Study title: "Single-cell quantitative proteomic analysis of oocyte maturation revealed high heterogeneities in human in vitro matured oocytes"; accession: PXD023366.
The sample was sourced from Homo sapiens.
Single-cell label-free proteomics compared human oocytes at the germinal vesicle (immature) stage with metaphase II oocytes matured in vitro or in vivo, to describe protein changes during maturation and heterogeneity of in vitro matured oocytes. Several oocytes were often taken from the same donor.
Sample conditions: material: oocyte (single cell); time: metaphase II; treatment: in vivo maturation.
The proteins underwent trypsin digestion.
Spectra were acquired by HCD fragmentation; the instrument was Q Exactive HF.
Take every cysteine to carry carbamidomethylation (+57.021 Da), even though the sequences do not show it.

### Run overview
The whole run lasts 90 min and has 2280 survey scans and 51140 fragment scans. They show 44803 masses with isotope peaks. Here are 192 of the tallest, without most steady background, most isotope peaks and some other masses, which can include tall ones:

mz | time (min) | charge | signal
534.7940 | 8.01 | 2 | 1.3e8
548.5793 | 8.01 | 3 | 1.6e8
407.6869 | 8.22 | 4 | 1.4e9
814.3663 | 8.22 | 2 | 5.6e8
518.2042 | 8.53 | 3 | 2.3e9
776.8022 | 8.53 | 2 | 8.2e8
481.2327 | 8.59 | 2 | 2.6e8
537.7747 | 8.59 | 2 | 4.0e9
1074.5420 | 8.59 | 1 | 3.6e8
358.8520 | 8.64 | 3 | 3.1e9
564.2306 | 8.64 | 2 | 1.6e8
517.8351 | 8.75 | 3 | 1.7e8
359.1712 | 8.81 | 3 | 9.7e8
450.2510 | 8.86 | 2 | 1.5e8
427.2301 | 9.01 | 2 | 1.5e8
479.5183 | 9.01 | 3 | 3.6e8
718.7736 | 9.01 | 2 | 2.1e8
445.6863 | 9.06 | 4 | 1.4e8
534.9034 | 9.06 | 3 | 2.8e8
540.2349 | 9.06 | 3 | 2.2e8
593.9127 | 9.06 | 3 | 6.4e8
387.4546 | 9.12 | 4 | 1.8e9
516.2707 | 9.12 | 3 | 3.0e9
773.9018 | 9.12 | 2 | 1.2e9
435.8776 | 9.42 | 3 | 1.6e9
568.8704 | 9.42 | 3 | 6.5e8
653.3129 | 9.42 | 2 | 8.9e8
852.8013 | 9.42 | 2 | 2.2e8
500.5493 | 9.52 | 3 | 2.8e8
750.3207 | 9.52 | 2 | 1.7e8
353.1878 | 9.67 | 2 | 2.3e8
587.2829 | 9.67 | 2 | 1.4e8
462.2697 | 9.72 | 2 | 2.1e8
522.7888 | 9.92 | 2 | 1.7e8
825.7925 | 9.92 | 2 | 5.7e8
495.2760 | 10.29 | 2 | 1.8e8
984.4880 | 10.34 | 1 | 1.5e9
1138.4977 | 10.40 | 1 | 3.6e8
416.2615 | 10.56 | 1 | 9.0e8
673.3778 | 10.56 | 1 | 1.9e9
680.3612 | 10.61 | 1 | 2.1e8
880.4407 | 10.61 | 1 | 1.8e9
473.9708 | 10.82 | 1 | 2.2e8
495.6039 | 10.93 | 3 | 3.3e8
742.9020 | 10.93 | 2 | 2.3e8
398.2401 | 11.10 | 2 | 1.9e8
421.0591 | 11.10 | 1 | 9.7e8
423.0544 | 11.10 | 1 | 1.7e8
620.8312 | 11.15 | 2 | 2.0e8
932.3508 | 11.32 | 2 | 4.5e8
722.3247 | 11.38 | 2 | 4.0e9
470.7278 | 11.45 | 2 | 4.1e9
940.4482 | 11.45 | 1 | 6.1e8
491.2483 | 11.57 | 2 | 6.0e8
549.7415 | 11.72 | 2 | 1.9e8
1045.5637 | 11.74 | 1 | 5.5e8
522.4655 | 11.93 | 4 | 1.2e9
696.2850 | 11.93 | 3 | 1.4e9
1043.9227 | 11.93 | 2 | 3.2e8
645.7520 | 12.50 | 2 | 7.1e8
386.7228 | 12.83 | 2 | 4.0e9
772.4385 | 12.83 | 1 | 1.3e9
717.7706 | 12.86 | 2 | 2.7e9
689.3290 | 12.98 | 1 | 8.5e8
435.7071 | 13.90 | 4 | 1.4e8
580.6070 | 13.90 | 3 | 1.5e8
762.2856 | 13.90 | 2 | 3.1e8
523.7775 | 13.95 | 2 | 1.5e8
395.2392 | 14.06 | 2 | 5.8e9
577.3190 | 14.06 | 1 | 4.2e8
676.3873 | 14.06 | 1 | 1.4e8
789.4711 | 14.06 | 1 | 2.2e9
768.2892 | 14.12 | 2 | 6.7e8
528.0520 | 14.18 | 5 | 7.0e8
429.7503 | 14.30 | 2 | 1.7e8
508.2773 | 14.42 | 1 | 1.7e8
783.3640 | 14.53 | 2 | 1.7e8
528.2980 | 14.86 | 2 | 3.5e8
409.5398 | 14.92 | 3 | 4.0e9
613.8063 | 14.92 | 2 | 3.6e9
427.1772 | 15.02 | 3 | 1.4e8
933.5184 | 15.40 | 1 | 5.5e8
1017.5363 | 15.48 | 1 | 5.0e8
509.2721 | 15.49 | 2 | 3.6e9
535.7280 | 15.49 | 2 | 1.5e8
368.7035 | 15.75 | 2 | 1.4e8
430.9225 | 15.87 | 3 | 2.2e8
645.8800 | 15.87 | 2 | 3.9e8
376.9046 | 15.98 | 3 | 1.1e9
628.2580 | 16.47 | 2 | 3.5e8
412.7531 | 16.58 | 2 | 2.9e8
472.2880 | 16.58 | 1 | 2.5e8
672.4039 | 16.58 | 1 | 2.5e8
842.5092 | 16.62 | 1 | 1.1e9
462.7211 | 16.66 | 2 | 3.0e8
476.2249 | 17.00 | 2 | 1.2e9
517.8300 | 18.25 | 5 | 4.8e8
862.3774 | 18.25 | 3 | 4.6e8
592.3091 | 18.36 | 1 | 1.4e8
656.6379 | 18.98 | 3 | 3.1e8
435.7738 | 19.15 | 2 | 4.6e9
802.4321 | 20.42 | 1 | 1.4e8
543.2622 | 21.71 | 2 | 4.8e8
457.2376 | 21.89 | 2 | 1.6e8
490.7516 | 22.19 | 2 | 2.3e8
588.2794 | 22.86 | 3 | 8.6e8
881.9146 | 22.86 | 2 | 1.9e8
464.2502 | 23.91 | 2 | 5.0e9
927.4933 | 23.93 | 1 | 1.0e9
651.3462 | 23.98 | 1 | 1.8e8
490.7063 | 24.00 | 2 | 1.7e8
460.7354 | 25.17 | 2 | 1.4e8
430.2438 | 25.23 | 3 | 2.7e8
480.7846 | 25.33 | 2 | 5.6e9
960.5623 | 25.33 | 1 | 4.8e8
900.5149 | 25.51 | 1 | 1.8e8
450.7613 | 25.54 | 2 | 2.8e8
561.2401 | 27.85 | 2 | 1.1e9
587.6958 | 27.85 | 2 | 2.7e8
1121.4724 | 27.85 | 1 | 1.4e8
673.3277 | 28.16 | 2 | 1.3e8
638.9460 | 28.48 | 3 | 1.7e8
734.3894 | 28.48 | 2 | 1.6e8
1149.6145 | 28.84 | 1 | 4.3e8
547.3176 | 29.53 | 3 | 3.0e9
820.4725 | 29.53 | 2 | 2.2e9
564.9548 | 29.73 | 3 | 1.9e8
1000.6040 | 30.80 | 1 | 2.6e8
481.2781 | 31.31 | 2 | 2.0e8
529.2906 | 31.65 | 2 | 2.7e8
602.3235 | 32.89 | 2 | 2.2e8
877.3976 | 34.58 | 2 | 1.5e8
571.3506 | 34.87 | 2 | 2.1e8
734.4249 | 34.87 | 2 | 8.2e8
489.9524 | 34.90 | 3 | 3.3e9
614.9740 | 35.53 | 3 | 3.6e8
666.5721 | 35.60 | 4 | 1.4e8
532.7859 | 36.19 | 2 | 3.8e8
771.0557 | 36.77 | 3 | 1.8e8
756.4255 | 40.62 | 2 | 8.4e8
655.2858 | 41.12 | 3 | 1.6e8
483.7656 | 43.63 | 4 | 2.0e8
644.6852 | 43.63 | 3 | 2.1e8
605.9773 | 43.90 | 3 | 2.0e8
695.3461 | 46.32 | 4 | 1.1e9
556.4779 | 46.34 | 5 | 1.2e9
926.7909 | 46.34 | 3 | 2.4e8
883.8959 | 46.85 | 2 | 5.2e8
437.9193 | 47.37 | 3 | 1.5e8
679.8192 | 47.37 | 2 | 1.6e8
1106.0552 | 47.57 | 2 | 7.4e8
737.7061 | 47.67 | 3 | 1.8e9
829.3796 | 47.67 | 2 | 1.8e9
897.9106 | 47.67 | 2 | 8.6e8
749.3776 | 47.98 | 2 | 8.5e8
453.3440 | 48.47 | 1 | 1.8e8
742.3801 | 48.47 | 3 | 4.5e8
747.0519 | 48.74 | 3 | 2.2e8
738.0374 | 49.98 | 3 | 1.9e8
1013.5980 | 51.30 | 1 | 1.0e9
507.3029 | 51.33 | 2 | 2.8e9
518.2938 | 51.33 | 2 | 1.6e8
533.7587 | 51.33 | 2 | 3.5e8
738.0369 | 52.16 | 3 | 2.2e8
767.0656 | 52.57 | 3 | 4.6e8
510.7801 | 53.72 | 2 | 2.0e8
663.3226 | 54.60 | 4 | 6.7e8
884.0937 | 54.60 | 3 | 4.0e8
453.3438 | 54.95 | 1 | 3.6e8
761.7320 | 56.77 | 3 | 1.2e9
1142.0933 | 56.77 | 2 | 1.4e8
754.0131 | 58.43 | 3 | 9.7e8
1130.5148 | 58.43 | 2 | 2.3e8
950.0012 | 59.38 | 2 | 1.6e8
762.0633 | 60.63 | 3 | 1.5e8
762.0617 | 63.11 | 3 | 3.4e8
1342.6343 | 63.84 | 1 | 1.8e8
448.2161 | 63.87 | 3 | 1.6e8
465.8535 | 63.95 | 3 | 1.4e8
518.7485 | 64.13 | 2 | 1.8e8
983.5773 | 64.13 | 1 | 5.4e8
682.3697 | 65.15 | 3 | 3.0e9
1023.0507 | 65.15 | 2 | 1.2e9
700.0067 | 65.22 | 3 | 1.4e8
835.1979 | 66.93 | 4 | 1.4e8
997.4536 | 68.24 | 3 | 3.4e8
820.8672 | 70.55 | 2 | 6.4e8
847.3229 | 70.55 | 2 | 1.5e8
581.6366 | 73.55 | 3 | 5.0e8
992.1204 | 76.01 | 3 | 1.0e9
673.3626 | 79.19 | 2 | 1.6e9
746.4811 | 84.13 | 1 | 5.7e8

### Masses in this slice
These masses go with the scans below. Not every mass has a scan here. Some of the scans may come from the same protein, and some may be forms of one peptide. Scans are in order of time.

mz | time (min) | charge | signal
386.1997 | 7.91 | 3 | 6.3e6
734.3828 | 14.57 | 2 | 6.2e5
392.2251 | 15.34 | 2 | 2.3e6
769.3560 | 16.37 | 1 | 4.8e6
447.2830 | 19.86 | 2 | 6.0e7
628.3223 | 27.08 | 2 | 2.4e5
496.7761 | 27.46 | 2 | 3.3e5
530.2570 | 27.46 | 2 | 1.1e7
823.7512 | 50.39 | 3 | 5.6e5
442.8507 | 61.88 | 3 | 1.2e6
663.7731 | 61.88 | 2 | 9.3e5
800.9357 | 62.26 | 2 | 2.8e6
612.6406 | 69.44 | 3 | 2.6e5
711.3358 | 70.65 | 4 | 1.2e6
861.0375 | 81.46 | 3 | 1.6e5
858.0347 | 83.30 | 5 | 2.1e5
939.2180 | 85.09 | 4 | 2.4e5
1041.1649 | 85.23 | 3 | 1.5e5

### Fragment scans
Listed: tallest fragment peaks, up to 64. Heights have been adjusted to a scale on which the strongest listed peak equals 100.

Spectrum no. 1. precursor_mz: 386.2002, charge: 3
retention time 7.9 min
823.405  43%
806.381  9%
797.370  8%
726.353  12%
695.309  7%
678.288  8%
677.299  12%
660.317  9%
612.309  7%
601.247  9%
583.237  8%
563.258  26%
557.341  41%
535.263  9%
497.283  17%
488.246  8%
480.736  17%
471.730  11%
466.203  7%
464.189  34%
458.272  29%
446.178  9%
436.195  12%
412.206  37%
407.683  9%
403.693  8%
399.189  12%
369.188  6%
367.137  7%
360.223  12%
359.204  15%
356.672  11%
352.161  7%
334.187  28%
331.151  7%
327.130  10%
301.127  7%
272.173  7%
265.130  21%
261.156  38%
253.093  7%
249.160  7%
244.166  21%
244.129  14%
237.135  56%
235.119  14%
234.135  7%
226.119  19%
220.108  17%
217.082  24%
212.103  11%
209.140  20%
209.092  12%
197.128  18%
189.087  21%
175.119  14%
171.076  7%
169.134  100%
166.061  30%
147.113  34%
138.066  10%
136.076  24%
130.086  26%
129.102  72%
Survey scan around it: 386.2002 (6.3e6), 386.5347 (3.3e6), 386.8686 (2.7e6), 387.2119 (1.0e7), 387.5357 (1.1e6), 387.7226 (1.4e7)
Rank 1: PVHPNDHVNK
Confidence: 99%
Peak assignments:
mz,ion
147.11,y1
261.16,y2
360.22,y3
497.28,y4
612.31,y5
726.35,y6
823.41,y7
412.21,y7^2
480.74,y8^2
197.13,b2
334.19,b3
660.32,b6
797.37,b7
399.19,b7^2
129.10,y1-H2O
130.09,y1-NH3
244.13,y2-NH3
806.38,y7-NH3
403.69,y7-NH3^2
471.73,y8-H2O^2
169.13,a2
327.13,internal PND
352.16,internal DHV
367.14,internal NDH
464.19,internal HPND
466.20,internal NDHV
563.26,internal PNDHV
677.30,internal PNDHVN

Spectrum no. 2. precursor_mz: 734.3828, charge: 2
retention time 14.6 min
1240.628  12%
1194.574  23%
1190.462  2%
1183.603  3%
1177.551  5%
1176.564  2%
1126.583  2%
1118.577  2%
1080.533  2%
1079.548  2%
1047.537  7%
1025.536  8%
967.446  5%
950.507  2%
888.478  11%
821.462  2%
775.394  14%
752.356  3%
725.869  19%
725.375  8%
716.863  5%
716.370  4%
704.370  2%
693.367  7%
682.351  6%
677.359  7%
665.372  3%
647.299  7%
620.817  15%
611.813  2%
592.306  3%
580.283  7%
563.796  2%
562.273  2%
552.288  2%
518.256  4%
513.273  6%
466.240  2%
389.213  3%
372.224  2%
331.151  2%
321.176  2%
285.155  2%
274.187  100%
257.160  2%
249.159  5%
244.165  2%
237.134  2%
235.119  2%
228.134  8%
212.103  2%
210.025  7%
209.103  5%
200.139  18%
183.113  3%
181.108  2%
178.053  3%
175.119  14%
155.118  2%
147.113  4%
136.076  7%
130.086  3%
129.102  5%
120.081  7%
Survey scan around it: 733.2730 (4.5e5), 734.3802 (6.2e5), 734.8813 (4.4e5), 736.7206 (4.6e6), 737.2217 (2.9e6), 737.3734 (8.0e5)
Rank 1: NLGGTHLKEEDVR
Confidence: 99%
Peak assignments:
mz,ion
175.12,y1
274.19,y2
389.21,y3
518.26,y4
647.30,y5
775.39,y6
888.48,y7
1025.54,y8
513.27,y8^2
1126.58,y9
563.80,y9^2
1183.60,y10
592.31,y10^2
1240.63,y11
620.82,y11^2
677.36,y12^2
228.13,b2
285.16,b3
580.28,b6
693.37,b7
821.46,b8
950.51,b9
1079.55,b10
1194.57,b11
611.81,y11-H2O^2
562.27,b6-H2O
1176.56,b11-H2O
1177.55,b11-NH3
200.14,a2
257.16,a3
552.29,a6
665.37,a7
725.38,precursor-H2O^2
725.87,precursor-NH3^2

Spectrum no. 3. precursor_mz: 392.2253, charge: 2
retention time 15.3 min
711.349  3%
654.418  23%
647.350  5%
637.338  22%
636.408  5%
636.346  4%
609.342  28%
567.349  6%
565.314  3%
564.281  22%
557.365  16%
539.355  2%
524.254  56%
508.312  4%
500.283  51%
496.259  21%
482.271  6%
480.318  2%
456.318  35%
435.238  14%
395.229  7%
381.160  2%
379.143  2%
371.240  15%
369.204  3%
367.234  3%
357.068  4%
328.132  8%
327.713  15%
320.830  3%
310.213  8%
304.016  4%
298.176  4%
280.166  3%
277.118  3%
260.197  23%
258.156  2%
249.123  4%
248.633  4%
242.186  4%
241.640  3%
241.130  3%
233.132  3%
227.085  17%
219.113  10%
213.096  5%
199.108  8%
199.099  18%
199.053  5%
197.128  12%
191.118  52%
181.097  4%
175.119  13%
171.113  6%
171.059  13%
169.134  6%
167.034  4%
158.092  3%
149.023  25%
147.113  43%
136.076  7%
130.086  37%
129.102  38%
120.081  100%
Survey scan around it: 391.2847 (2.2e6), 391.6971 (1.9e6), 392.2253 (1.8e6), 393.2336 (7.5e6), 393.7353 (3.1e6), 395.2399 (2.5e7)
Rank 1: not identified

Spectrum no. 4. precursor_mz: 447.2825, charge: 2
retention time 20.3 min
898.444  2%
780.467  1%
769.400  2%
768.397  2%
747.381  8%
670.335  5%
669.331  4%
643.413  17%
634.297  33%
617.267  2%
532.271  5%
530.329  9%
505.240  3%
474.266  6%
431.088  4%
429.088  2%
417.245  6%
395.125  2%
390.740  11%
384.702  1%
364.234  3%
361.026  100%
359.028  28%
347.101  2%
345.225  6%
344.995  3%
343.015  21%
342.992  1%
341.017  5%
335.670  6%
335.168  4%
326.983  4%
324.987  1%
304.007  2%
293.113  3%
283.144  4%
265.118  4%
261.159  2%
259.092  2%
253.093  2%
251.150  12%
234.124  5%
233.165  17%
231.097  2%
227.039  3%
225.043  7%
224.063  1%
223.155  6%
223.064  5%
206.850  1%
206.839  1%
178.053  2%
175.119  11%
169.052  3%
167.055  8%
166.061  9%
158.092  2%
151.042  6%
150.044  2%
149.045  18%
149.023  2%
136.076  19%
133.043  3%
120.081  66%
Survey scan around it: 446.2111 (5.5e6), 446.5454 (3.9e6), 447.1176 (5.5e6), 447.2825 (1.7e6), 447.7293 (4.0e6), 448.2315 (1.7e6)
Rank 1: IHLLLER
Confidence: 70%
Peak assignments:
mz,ion
175.12,y1
417.25,y3
530.33,y4
643.41,y5
780.47,y6
390.74,y6^2
251.15,b2
364.23,b3
158.09,y1-NH3
223.16,a2

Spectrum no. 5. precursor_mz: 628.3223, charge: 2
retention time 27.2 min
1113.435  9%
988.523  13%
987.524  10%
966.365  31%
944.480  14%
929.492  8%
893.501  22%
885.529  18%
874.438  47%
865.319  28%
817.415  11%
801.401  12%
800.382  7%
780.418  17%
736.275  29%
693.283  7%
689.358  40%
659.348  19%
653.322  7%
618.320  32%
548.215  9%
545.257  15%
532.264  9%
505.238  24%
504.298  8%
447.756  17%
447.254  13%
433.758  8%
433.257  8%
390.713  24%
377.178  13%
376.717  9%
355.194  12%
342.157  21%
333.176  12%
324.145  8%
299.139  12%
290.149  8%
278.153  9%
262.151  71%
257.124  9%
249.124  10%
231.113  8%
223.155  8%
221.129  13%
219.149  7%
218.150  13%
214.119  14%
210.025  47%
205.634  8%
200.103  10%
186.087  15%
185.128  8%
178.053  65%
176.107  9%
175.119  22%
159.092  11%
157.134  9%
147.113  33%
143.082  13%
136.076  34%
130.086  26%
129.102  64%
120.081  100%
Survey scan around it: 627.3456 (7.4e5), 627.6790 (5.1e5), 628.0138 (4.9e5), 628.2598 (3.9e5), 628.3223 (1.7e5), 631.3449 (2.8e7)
Rank 1: GFHIHSLWMK
Confidence: 55%
Peak assignments:
mz,ion
147.11,y1
278.15,y2
801.40,y6
342.16,b3
129.10,y1-H2O
130.09,y1-NH3
324.15,b3-H2O
120.08,imm. F
159.09,imm. W

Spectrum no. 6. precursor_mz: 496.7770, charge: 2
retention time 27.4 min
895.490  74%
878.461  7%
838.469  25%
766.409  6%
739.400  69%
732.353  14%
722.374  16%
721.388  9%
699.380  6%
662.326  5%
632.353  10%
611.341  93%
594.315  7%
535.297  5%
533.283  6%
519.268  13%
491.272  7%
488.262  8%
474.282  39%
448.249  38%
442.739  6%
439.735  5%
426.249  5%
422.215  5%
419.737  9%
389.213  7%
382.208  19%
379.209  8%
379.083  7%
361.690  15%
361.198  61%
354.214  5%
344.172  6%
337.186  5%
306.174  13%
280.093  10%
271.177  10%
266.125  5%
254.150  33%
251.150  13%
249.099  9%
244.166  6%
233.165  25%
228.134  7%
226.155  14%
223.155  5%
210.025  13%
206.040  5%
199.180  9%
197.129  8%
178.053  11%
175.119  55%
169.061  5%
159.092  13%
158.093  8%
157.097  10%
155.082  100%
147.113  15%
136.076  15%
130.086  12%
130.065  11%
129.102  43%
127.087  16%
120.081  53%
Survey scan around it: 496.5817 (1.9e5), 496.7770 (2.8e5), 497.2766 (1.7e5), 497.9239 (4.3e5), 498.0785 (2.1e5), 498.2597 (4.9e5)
Rank 1: PGVQHLWR
Confidence: 99%
Peak assignments:
mz,ion
175.12,y1
361.20,y2
474.28,y3
611.34,y4
306.17,y4^2
739.40,y5
838.47,y6
419.74,y6^2
895.49,y7
448.25,y7^2
155.08,b2
254.15,b3
382.21,b4
519.27,b5
632.35,b6
158.09,y1-NH3
344.17,y2-NH3
594.32,y4-NH3
722.37,y5-NH3
361.69,y5-NH3^2
878.46,y7-NH3
439.74,y7-NH3^2
127.09,a2
226.16,a3
354.21,a4
491.27,a5
488.26,precursor-NH3^2
129.10,internal GV-CO
157.10,internal GV
223.16,internal HL-CO
228.13,internal VQ
251.15,internal HL
266.13,internal QH
379.21,internal QHL
422.22,internal GVQH
159.09,imm. W

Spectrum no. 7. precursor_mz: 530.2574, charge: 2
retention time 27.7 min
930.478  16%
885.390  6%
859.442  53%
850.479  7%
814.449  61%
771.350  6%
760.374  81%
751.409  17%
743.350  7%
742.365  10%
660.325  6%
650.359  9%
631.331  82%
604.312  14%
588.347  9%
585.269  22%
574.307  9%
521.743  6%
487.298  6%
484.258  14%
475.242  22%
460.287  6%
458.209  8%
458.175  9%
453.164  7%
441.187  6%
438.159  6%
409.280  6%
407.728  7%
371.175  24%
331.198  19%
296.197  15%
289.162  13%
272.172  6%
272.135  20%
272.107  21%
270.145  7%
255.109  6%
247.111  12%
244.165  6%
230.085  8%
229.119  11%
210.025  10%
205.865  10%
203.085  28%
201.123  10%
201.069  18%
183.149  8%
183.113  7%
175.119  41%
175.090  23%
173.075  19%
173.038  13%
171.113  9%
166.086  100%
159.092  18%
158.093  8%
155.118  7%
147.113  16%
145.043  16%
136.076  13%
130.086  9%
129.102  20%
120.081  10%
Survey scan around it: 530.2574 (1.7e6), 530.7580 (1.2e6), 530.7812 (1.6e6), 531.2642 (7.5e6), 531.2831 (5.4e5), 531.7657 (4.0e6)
Rank 1: none found

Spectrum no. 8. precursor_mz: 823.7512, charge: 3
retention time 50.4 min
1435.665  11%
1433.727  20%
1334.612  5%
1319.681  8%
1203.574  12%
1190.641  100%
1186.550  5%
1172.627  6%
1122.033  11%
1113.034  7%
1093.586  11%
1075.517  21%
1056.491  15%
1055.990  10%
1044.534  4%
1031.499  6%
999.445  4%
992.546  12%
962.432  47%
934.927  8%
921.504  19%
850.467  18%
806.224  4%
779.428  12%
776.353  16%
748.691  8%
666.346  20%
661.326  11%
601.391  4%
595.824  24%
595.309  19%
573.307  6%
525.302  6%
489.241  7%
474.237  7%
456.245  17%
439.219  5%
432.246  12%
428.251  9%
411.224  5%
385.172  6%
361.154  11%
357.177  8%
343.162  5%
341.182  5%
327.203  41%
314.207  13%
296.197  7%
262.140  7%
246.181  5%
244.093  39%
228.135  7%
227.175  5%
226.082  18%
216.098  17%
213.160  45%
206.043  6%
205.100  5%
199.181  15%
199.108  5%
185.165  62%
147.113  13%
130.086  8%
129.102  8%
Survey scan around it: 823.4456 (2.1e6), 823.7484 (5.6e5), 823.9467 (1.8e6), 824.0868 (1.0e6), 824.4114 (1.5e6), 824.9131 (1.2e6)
Rank 1: LLCEVMREPSCHLQDLELVK
Confidence: 90%
Peak assignments:
mz,ion
147.11,y1
246.18,y2
601.39,y5
1122.03,y18^2
227.18,b2
1031.50,b8
934.93,b15^2
1055.99,b17^2
129.10,y1-H2O
130.09,y1-NH3
1113.03,y18-H2O^2
199.18,a2
1056.49,b17^2 iso1

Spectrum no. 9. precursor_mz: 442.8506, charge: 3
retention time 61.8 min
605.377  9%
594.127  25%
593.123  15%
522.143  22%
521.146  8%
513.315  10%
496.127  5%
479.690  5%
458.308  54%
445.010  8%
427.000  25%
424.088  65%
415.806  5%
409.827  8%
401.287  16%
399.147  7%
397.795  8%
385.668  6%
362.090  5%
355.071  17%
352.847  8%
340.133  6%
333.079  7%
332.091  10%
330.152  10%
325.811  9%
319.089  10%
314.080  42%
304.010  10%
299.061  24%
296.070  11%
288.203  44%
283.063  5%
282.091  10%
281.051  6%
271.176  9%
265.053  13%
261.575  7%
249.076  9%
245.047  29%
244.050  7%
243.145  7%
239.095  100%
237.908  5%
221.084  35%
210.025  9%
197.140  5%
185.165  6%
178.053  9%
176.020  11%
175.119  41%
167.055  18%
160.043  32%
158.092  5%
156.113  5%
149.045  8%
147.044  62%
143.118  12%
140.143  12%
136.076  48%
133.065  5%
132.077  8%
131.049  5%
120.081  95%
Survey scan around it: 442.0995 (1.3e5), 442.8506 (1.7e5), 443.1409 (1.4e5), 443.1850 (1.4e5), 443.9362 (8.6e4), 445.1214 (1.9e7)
Rank 1: GGYFDEFGIIR and an iron(III) ion in place of three protons (+52.911 Da), position not fixed by the fragments
Confidence: 90%
Peak assignments:
mz,ion
175.12,y1
288.20,y2
401.29,y3
458.31,y4
605.38,y5
593.12,b5
158.09,y1-NH3
271.18,y2-NH3
120.08,imm. F
136.08,imm. Y

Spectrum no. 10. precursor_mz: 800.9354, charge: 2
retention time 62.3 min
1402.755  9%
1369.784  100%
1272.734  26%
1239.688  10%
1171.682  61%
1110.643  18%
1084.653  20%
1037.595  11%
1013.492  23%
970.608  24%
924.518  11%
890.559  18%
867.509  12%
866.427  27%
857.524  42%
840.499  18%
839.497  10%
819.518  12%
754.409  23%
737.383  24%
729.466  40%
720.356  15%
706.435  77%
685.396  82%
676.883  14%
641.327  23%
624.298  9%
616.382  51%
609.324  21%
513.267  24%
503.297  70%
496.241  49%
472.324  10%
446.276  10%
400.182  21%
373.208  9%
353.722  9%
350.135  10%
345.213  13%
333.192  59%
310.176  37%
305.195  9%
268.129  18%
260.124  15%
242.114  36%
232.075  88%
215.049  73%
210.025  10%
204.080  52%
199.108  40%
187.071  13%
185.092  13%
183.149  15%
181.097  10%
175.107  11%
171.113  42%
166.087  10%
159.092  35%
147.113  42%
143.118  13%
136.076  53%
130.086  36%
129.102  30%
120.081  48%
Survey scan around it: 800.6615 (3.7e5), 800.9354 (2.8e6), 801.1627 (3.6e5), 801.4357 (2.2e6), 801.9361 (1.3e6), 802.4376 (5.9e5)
Rank 1: ACPTSNLQIIGLWK
Confidence: 99%
Peak assignments:
mz,ion
147.11,y1
333.19,y2
446.28,y3
503.30,y4
616.38,y5
729.47,y6
857.52,y7
970.61,y8
1084.65,y9
1171.68,y10
1272.73,y11
1369.78,y12
685.40,y12^2
232.08,b2
129.10,y1-H2O
130.09,y1-NH3
840.50,y7-NH3
676.88,y12-NH3^2
204.08,a2
143.12,internal IG-CO
171.11,internal IG
181.10,internal PT-H2O
199.11,internal PT
400.18,internal PTSN
513.27,internal PTSNL
641.33,internal PTSNLQ
159.09,imm. W

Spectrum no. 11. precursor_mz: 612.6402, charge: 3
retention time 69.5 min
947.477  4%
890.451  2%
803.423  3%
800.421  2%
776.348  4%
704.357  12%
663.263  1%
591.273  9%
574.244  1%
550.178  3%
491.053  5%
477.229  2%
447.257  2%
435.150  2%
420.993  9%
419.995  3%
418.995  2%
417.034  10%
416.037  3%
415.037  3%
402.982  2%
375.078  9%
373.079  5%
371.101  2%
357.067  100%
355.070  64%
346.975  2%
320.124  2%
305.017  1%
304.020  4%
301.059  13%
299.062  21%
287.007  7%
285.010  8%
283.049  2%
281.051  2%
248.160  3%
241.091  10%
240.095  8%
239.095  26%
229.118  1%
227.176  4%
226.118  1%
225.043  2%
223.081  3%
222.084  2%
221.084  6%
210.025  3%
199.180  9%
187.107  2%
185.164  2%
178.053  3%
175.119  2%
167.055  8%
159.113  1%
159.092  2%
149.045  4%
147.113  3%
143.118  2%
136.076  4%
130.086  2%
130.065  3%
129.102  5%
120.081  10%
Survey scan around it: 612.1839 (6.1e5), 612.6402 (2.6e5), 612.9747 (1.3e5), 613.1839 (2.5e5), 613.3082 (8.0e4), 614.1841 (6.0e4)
Rank 1: IIDGFDDLGSVLNNDTK
Confidence: 90%
Peak assignments:
mz,ion
147.11,y1
248.16,y2
477.23,y4
591.27,y5
704.36,y6
803.42,y7
890.45,y8
947.48,y9
227.18,b2
776.35,b7
129.10,y1-H2O
130.09,y1-NH3
574.24,y5-NH3
199.18,a2
120.08,imm. F

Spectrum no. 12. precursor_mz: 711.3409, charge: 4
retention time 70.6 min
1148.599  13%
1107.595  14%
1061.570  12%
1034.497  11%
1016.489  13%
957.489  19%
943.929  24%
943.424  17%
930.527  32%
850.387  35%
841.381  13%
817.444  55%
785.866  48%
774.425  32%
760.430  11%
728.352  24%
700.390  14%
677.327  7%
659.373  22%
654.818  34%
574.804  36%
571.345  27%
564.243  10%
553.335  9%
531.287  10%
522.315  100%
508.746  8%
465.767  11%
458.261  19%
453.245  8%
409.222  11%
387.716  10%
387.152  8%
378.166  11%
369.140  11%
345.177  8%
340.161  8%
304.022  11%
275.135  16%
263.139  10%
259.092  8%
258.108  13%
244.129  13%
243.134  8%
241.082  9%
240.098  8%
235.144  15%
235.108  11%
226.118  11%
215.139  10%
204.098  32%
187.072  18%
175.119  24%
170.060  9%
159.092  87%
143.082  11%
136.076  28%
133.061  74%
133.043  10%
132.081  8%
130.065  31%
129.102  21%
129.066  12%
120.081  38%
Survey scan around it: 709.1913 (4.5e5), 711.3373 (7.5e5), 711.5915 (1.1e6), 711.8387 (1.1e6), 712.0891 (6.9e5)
Rank 1: DKTLIEEQWEDFCSMLGTHPHLR
Confidence: 99%
Peak assignments:
mz,ion
175.12,y1
522.32,y4
659.37,y5
817.44,y7
409.22,y7^2
930.53,y8
465.77,y8^2
1061.57,y9
531.29,y9^2
1148.60,y10
574.80,y10^2
654.82,y11^2
728.35,y12^2
785.87,y13^2
850.39,y14^2
943.42,y15^2
244.13,b2
345.18,b3
458.26,b4
571.35,b5
700.39,b6
957.49,b8
841.38,y14-H2O^2
226.12,b2-H2O
553.34,b5-H2O
215.14,internal TL
240.10,internal EQ-H2O
241.08,internal EE-H2O
243.13,internal IE
258.11,internal EQ
259.09,internal EE
369.14,internal EEQ-H2O
387.15,internal EEQ
120.08,imm. F
133.04,imm. C(cam)
159.09,imm. W
943.93,y15^2 iso1

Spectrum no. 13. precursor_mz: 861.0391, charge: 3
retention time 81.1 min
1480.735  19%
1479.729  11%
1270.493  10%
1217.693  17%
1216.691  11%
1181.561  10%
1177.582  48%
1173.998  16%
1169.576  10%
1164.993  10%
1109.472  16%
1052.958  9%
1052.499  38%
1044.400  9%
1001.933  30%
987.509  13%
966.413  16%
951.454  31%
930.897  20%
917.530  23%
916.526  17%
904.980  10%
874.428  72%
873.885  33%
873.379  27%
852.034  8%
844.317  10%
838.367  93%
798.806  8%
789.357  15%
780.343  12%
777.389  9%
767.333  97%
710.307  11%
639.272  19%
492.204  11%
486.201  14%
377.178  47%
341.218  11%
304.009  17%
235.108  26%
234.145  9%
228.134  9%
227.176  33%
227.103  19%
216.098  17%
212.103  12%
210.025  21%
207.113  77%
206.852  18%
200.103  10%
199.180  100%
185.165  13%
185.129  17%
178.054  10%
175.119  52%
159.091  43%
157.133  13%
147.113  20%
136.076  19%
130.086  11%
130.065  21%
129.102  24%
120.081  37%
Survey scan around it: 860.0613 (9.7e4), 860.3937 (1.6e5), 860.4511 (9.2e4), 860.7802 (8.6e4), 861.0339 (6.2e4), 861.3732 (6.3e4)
Rank 1: SFENTAADWPEMQTLAGAFDSDR + a sodium ion in place of a proton (+21.982 Da) (site open)
Confidence: 90%
Peak assignments:
mz,ion
175.12,y1
377.18,y3
492.20,y4
639.27,y5
710.31,y6
767.33,y7
838.37,y8
951.45,y9
1052.50,y10
780.34,y14^2
873.38,y15^2
930.90,y16^2
966.41,y17^2
1001.93,y18^2
1109.47,y20^2
1174.00,y21^2
235.11,b2
1270.49,b11
1164.99,y21-H2O^2
207.11,a2
157.13,internal LA-CO
185.13,internal LA
200.10,internal AGA
216.10,internal NT
120.08,imm. F
159.09,imm. W
873.89,y15^2 iso1

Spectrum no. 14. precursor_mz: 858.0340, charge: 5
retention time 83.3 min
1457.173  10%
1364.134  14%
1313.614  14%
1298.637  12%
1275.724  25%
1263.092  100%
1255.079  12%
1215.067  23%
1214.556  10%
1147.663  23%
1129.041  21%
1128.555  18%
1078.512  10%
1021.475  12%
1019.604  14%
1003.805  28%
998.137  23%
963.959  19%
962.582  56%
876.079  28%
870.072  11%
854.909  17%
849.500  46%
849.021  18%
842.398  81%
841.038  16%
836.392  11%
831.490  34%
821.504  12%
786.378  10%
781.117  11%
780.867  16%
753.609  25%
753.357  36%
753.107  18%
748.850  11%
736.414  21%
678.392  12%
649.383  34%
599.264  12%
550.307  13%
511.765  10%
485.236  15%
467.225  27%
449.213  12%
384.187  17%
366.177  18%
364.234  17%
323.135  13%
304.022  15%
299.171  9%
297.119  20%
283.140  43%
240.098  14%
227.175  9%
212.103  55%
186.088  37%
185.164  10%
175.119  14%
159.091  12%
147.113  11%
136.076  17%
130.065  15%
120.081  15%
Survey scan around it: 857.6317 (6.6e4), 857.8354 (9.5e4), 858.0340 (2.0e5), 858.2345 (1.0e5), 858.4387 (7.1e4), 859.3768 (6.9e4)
Rank 1: LLHWVSLLGQQPNATTPGDTLDAFHCLFETQDKEFVR picked at isotope +2
Confidence: 90%
Other possibilities: LLHWVSLLGQQPN[Deamidated]ATTPGDTLDAFHCLFETQDKEFVR picked at isotope +1 (confidence 10%)
Either deamidation, or the instrument picked a heavier isotope.
Peak assignments, assuming the first:
mz,ion
175.12,y1
678.39,y5
511.77,y8^2
1298.64,y10
786.38,y12^2
854.91,y13^2
963.96,y15^2
1021.48,y16^2
1214.56,y20^2
1263.09,y21^2
842.40,y21^3
1313.61,y22^2
876.08,y22^3
1364.13,y23^2
1003.81,y26^3
227.18,b2
364.23,b3
550.31,b4
649.38,b5
736.41,b6
849.50,b7
962.58,b8
1019.60,b9
1147.66,b10
1275.72,b11
831.49,b7-H2O
821.50,a7
186.09,internal GQ
212.10,internal PN
283.14,internal PNA
299.17,internal LGQ
384.19,internal PNAT
485.24,internal PNATT
599.26,internal PGDTLD
120.08,imm. F
159.09,imm. W
1215.07,y20^2 iso1

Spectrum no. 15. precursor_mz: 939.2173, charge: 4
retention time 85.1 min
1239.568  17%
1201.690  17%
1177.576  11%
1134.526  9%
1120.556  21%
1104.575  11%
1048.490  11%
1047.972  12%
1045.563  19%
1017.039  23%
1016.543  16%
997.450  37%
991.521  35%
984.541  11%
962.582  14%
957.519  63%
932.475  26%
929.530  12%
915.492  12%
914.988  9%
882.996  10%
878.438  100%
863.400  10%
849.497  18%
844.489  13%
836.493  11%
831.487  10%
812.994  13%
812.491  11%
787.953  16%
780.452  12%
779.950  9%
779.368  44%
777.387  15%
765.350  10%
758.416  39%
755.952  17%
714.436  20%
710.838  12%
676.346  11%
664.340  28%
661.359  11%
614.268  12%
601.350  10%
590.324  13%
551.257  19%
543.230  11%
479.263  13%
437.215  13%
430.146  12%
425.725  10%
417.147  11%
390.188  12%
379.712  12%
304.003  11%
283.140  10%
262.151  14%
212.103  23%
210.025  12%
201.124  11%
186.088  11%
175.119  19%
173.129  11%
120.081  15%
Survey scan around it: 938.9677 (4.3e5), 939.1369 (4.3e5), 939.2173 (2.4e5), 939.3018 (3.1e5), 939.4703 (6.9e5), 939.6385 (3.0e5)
Rank 1: LLHWVSLLGQQPNATTPGDTLDAFHCLFETQDK picked at isotope +1
Confidence: 55%
Peak assignments:
mz,ion
997.45,y17^2
1047.97,y18^2
1239.57,y22^2
849.50,b7
962.58,b8
957.52,b18^2
831.49,b7-H2O
120.08,imm. F

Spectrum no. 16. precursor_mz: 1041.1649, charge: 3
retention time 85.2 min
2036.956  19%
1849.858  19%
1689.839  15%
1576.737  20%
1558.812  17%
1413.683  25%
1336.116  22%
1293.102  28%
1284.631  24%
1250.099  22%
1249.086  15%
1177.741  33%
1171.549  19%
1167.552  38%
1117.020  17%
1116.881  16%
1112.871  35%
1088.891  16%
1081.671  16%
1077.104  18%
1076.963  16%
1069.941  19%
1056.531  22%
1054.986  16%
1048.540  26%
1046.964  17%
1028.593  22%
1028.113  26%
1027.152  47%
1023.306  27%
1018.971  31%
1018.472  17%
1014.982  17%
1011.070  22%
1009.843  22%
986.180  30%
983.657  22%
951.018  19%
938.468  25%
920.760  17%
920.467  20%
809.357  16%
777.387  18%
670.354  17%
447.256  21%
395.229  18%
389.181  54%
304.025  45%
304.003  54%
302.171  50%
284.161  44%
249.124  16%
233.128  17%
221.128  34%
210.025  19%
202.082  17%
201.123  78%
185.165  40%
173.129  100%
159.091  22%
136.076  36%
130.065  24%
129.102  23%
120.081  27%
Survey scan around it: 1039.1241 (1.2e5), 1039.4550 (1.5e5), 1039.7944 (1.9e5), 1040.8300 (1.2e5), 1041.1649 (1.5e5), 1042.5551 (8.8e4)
Rank 1: SLTFSSYGLQWCLYELDKEEFQTFK picked at isotope +2
Confidence: 99%
Peak assignments:
mz,ion
395.23,y3
670.35,y5
1056.53,y8
1171.55,y9
1284.63,y10
1413.68,y11
1576.74,y12
1689.84,y13
1849.86,y14
1018.47,y15^2
1167.55,y18^2
1249.09,y19^2
1336.12,y21^2
201.12,b2
302.17,b3
129.10,y1-H2O
284.16,b3-H2O
938.47,b9-H2O
173.13,a2
120.08,imm. F
136.08,imm. Y
159.09,imm. W
1018.97,y15^2 iso1

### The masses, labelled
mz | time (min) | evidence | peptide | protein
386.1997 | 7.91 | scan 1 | PVHPNDHVNK | FH
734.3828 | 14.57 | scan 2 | NLGGTHLKEEDVR | NLRP5
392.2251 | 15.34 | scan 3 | no label | -
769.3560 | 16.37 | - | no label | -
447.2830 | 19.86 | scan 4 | IHLLLER (uncertain) | NLRP5, if the peptide is right
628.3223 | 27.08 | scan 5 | GFHIHSLWMK (uncertain) | NLRP5, if the peptide is right
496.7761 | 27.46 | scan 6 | PGVQHLWR | NLRP5
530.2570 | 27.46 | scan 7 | no label | -
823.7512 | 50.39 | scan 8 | LLCEVMREPSCHLQDLELVK | NLRP5
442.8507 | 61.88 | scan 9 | GGYFDEFGIIR and an iron(III) ion in place of three protons (+52.911 Da), position not fixed by the fragments | G6PD
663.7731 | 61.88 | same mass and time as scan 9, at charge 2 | GGYFDEFGIIR with an iron(III) ion in place of three protons (+52.911 Da) (unlocalised) | G6PD
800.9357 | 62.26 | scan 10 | ACPTSNLQIIGLWK | NLRP5
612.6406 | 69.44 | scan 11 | IIDGFDDLGSVLNNDTK | NLRP5
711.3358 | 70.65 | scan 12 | DKTLIEEQWEDFCSMLGTHPHLR | NLRP5
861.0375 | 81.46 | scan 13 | SFENTAADWPEMQTLAGAFDSDR + a sodium ion in place of a proton (+21.982 Da) (site open) | NLRP5
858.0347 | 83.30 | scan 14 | LLHWVSLLGQQPNATTPGDTLDAFHCLFETQDKEFVR picked at isotope +2 | NLRP5
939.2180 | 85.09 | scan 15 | LLHWVSLLGQQPNATTPGDTLDAFHCLFETQDK picked at isotope +1 (uncertain) | NLRP5, if the peptide is right
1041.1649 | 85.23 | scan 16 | SLTFSSYGLQWCLYELDKEEFQTFK picked at isotope +2 | NLRP5

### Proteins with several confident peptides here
- Scans 2, 6, 8, 10, 11, 12, 13, 14 and 16: 9 peptides of NACHT, LRR and PYD domains-containing protein 5 (NLRP5, P59047). These scans cover residues 57-81, 252-274, 360-376, 665-701, 762-784, 824-831, 843-855, 1027-1046 and 1147-1160 of its 1200 residues. Scans 4, 5 and 15 may belong here too.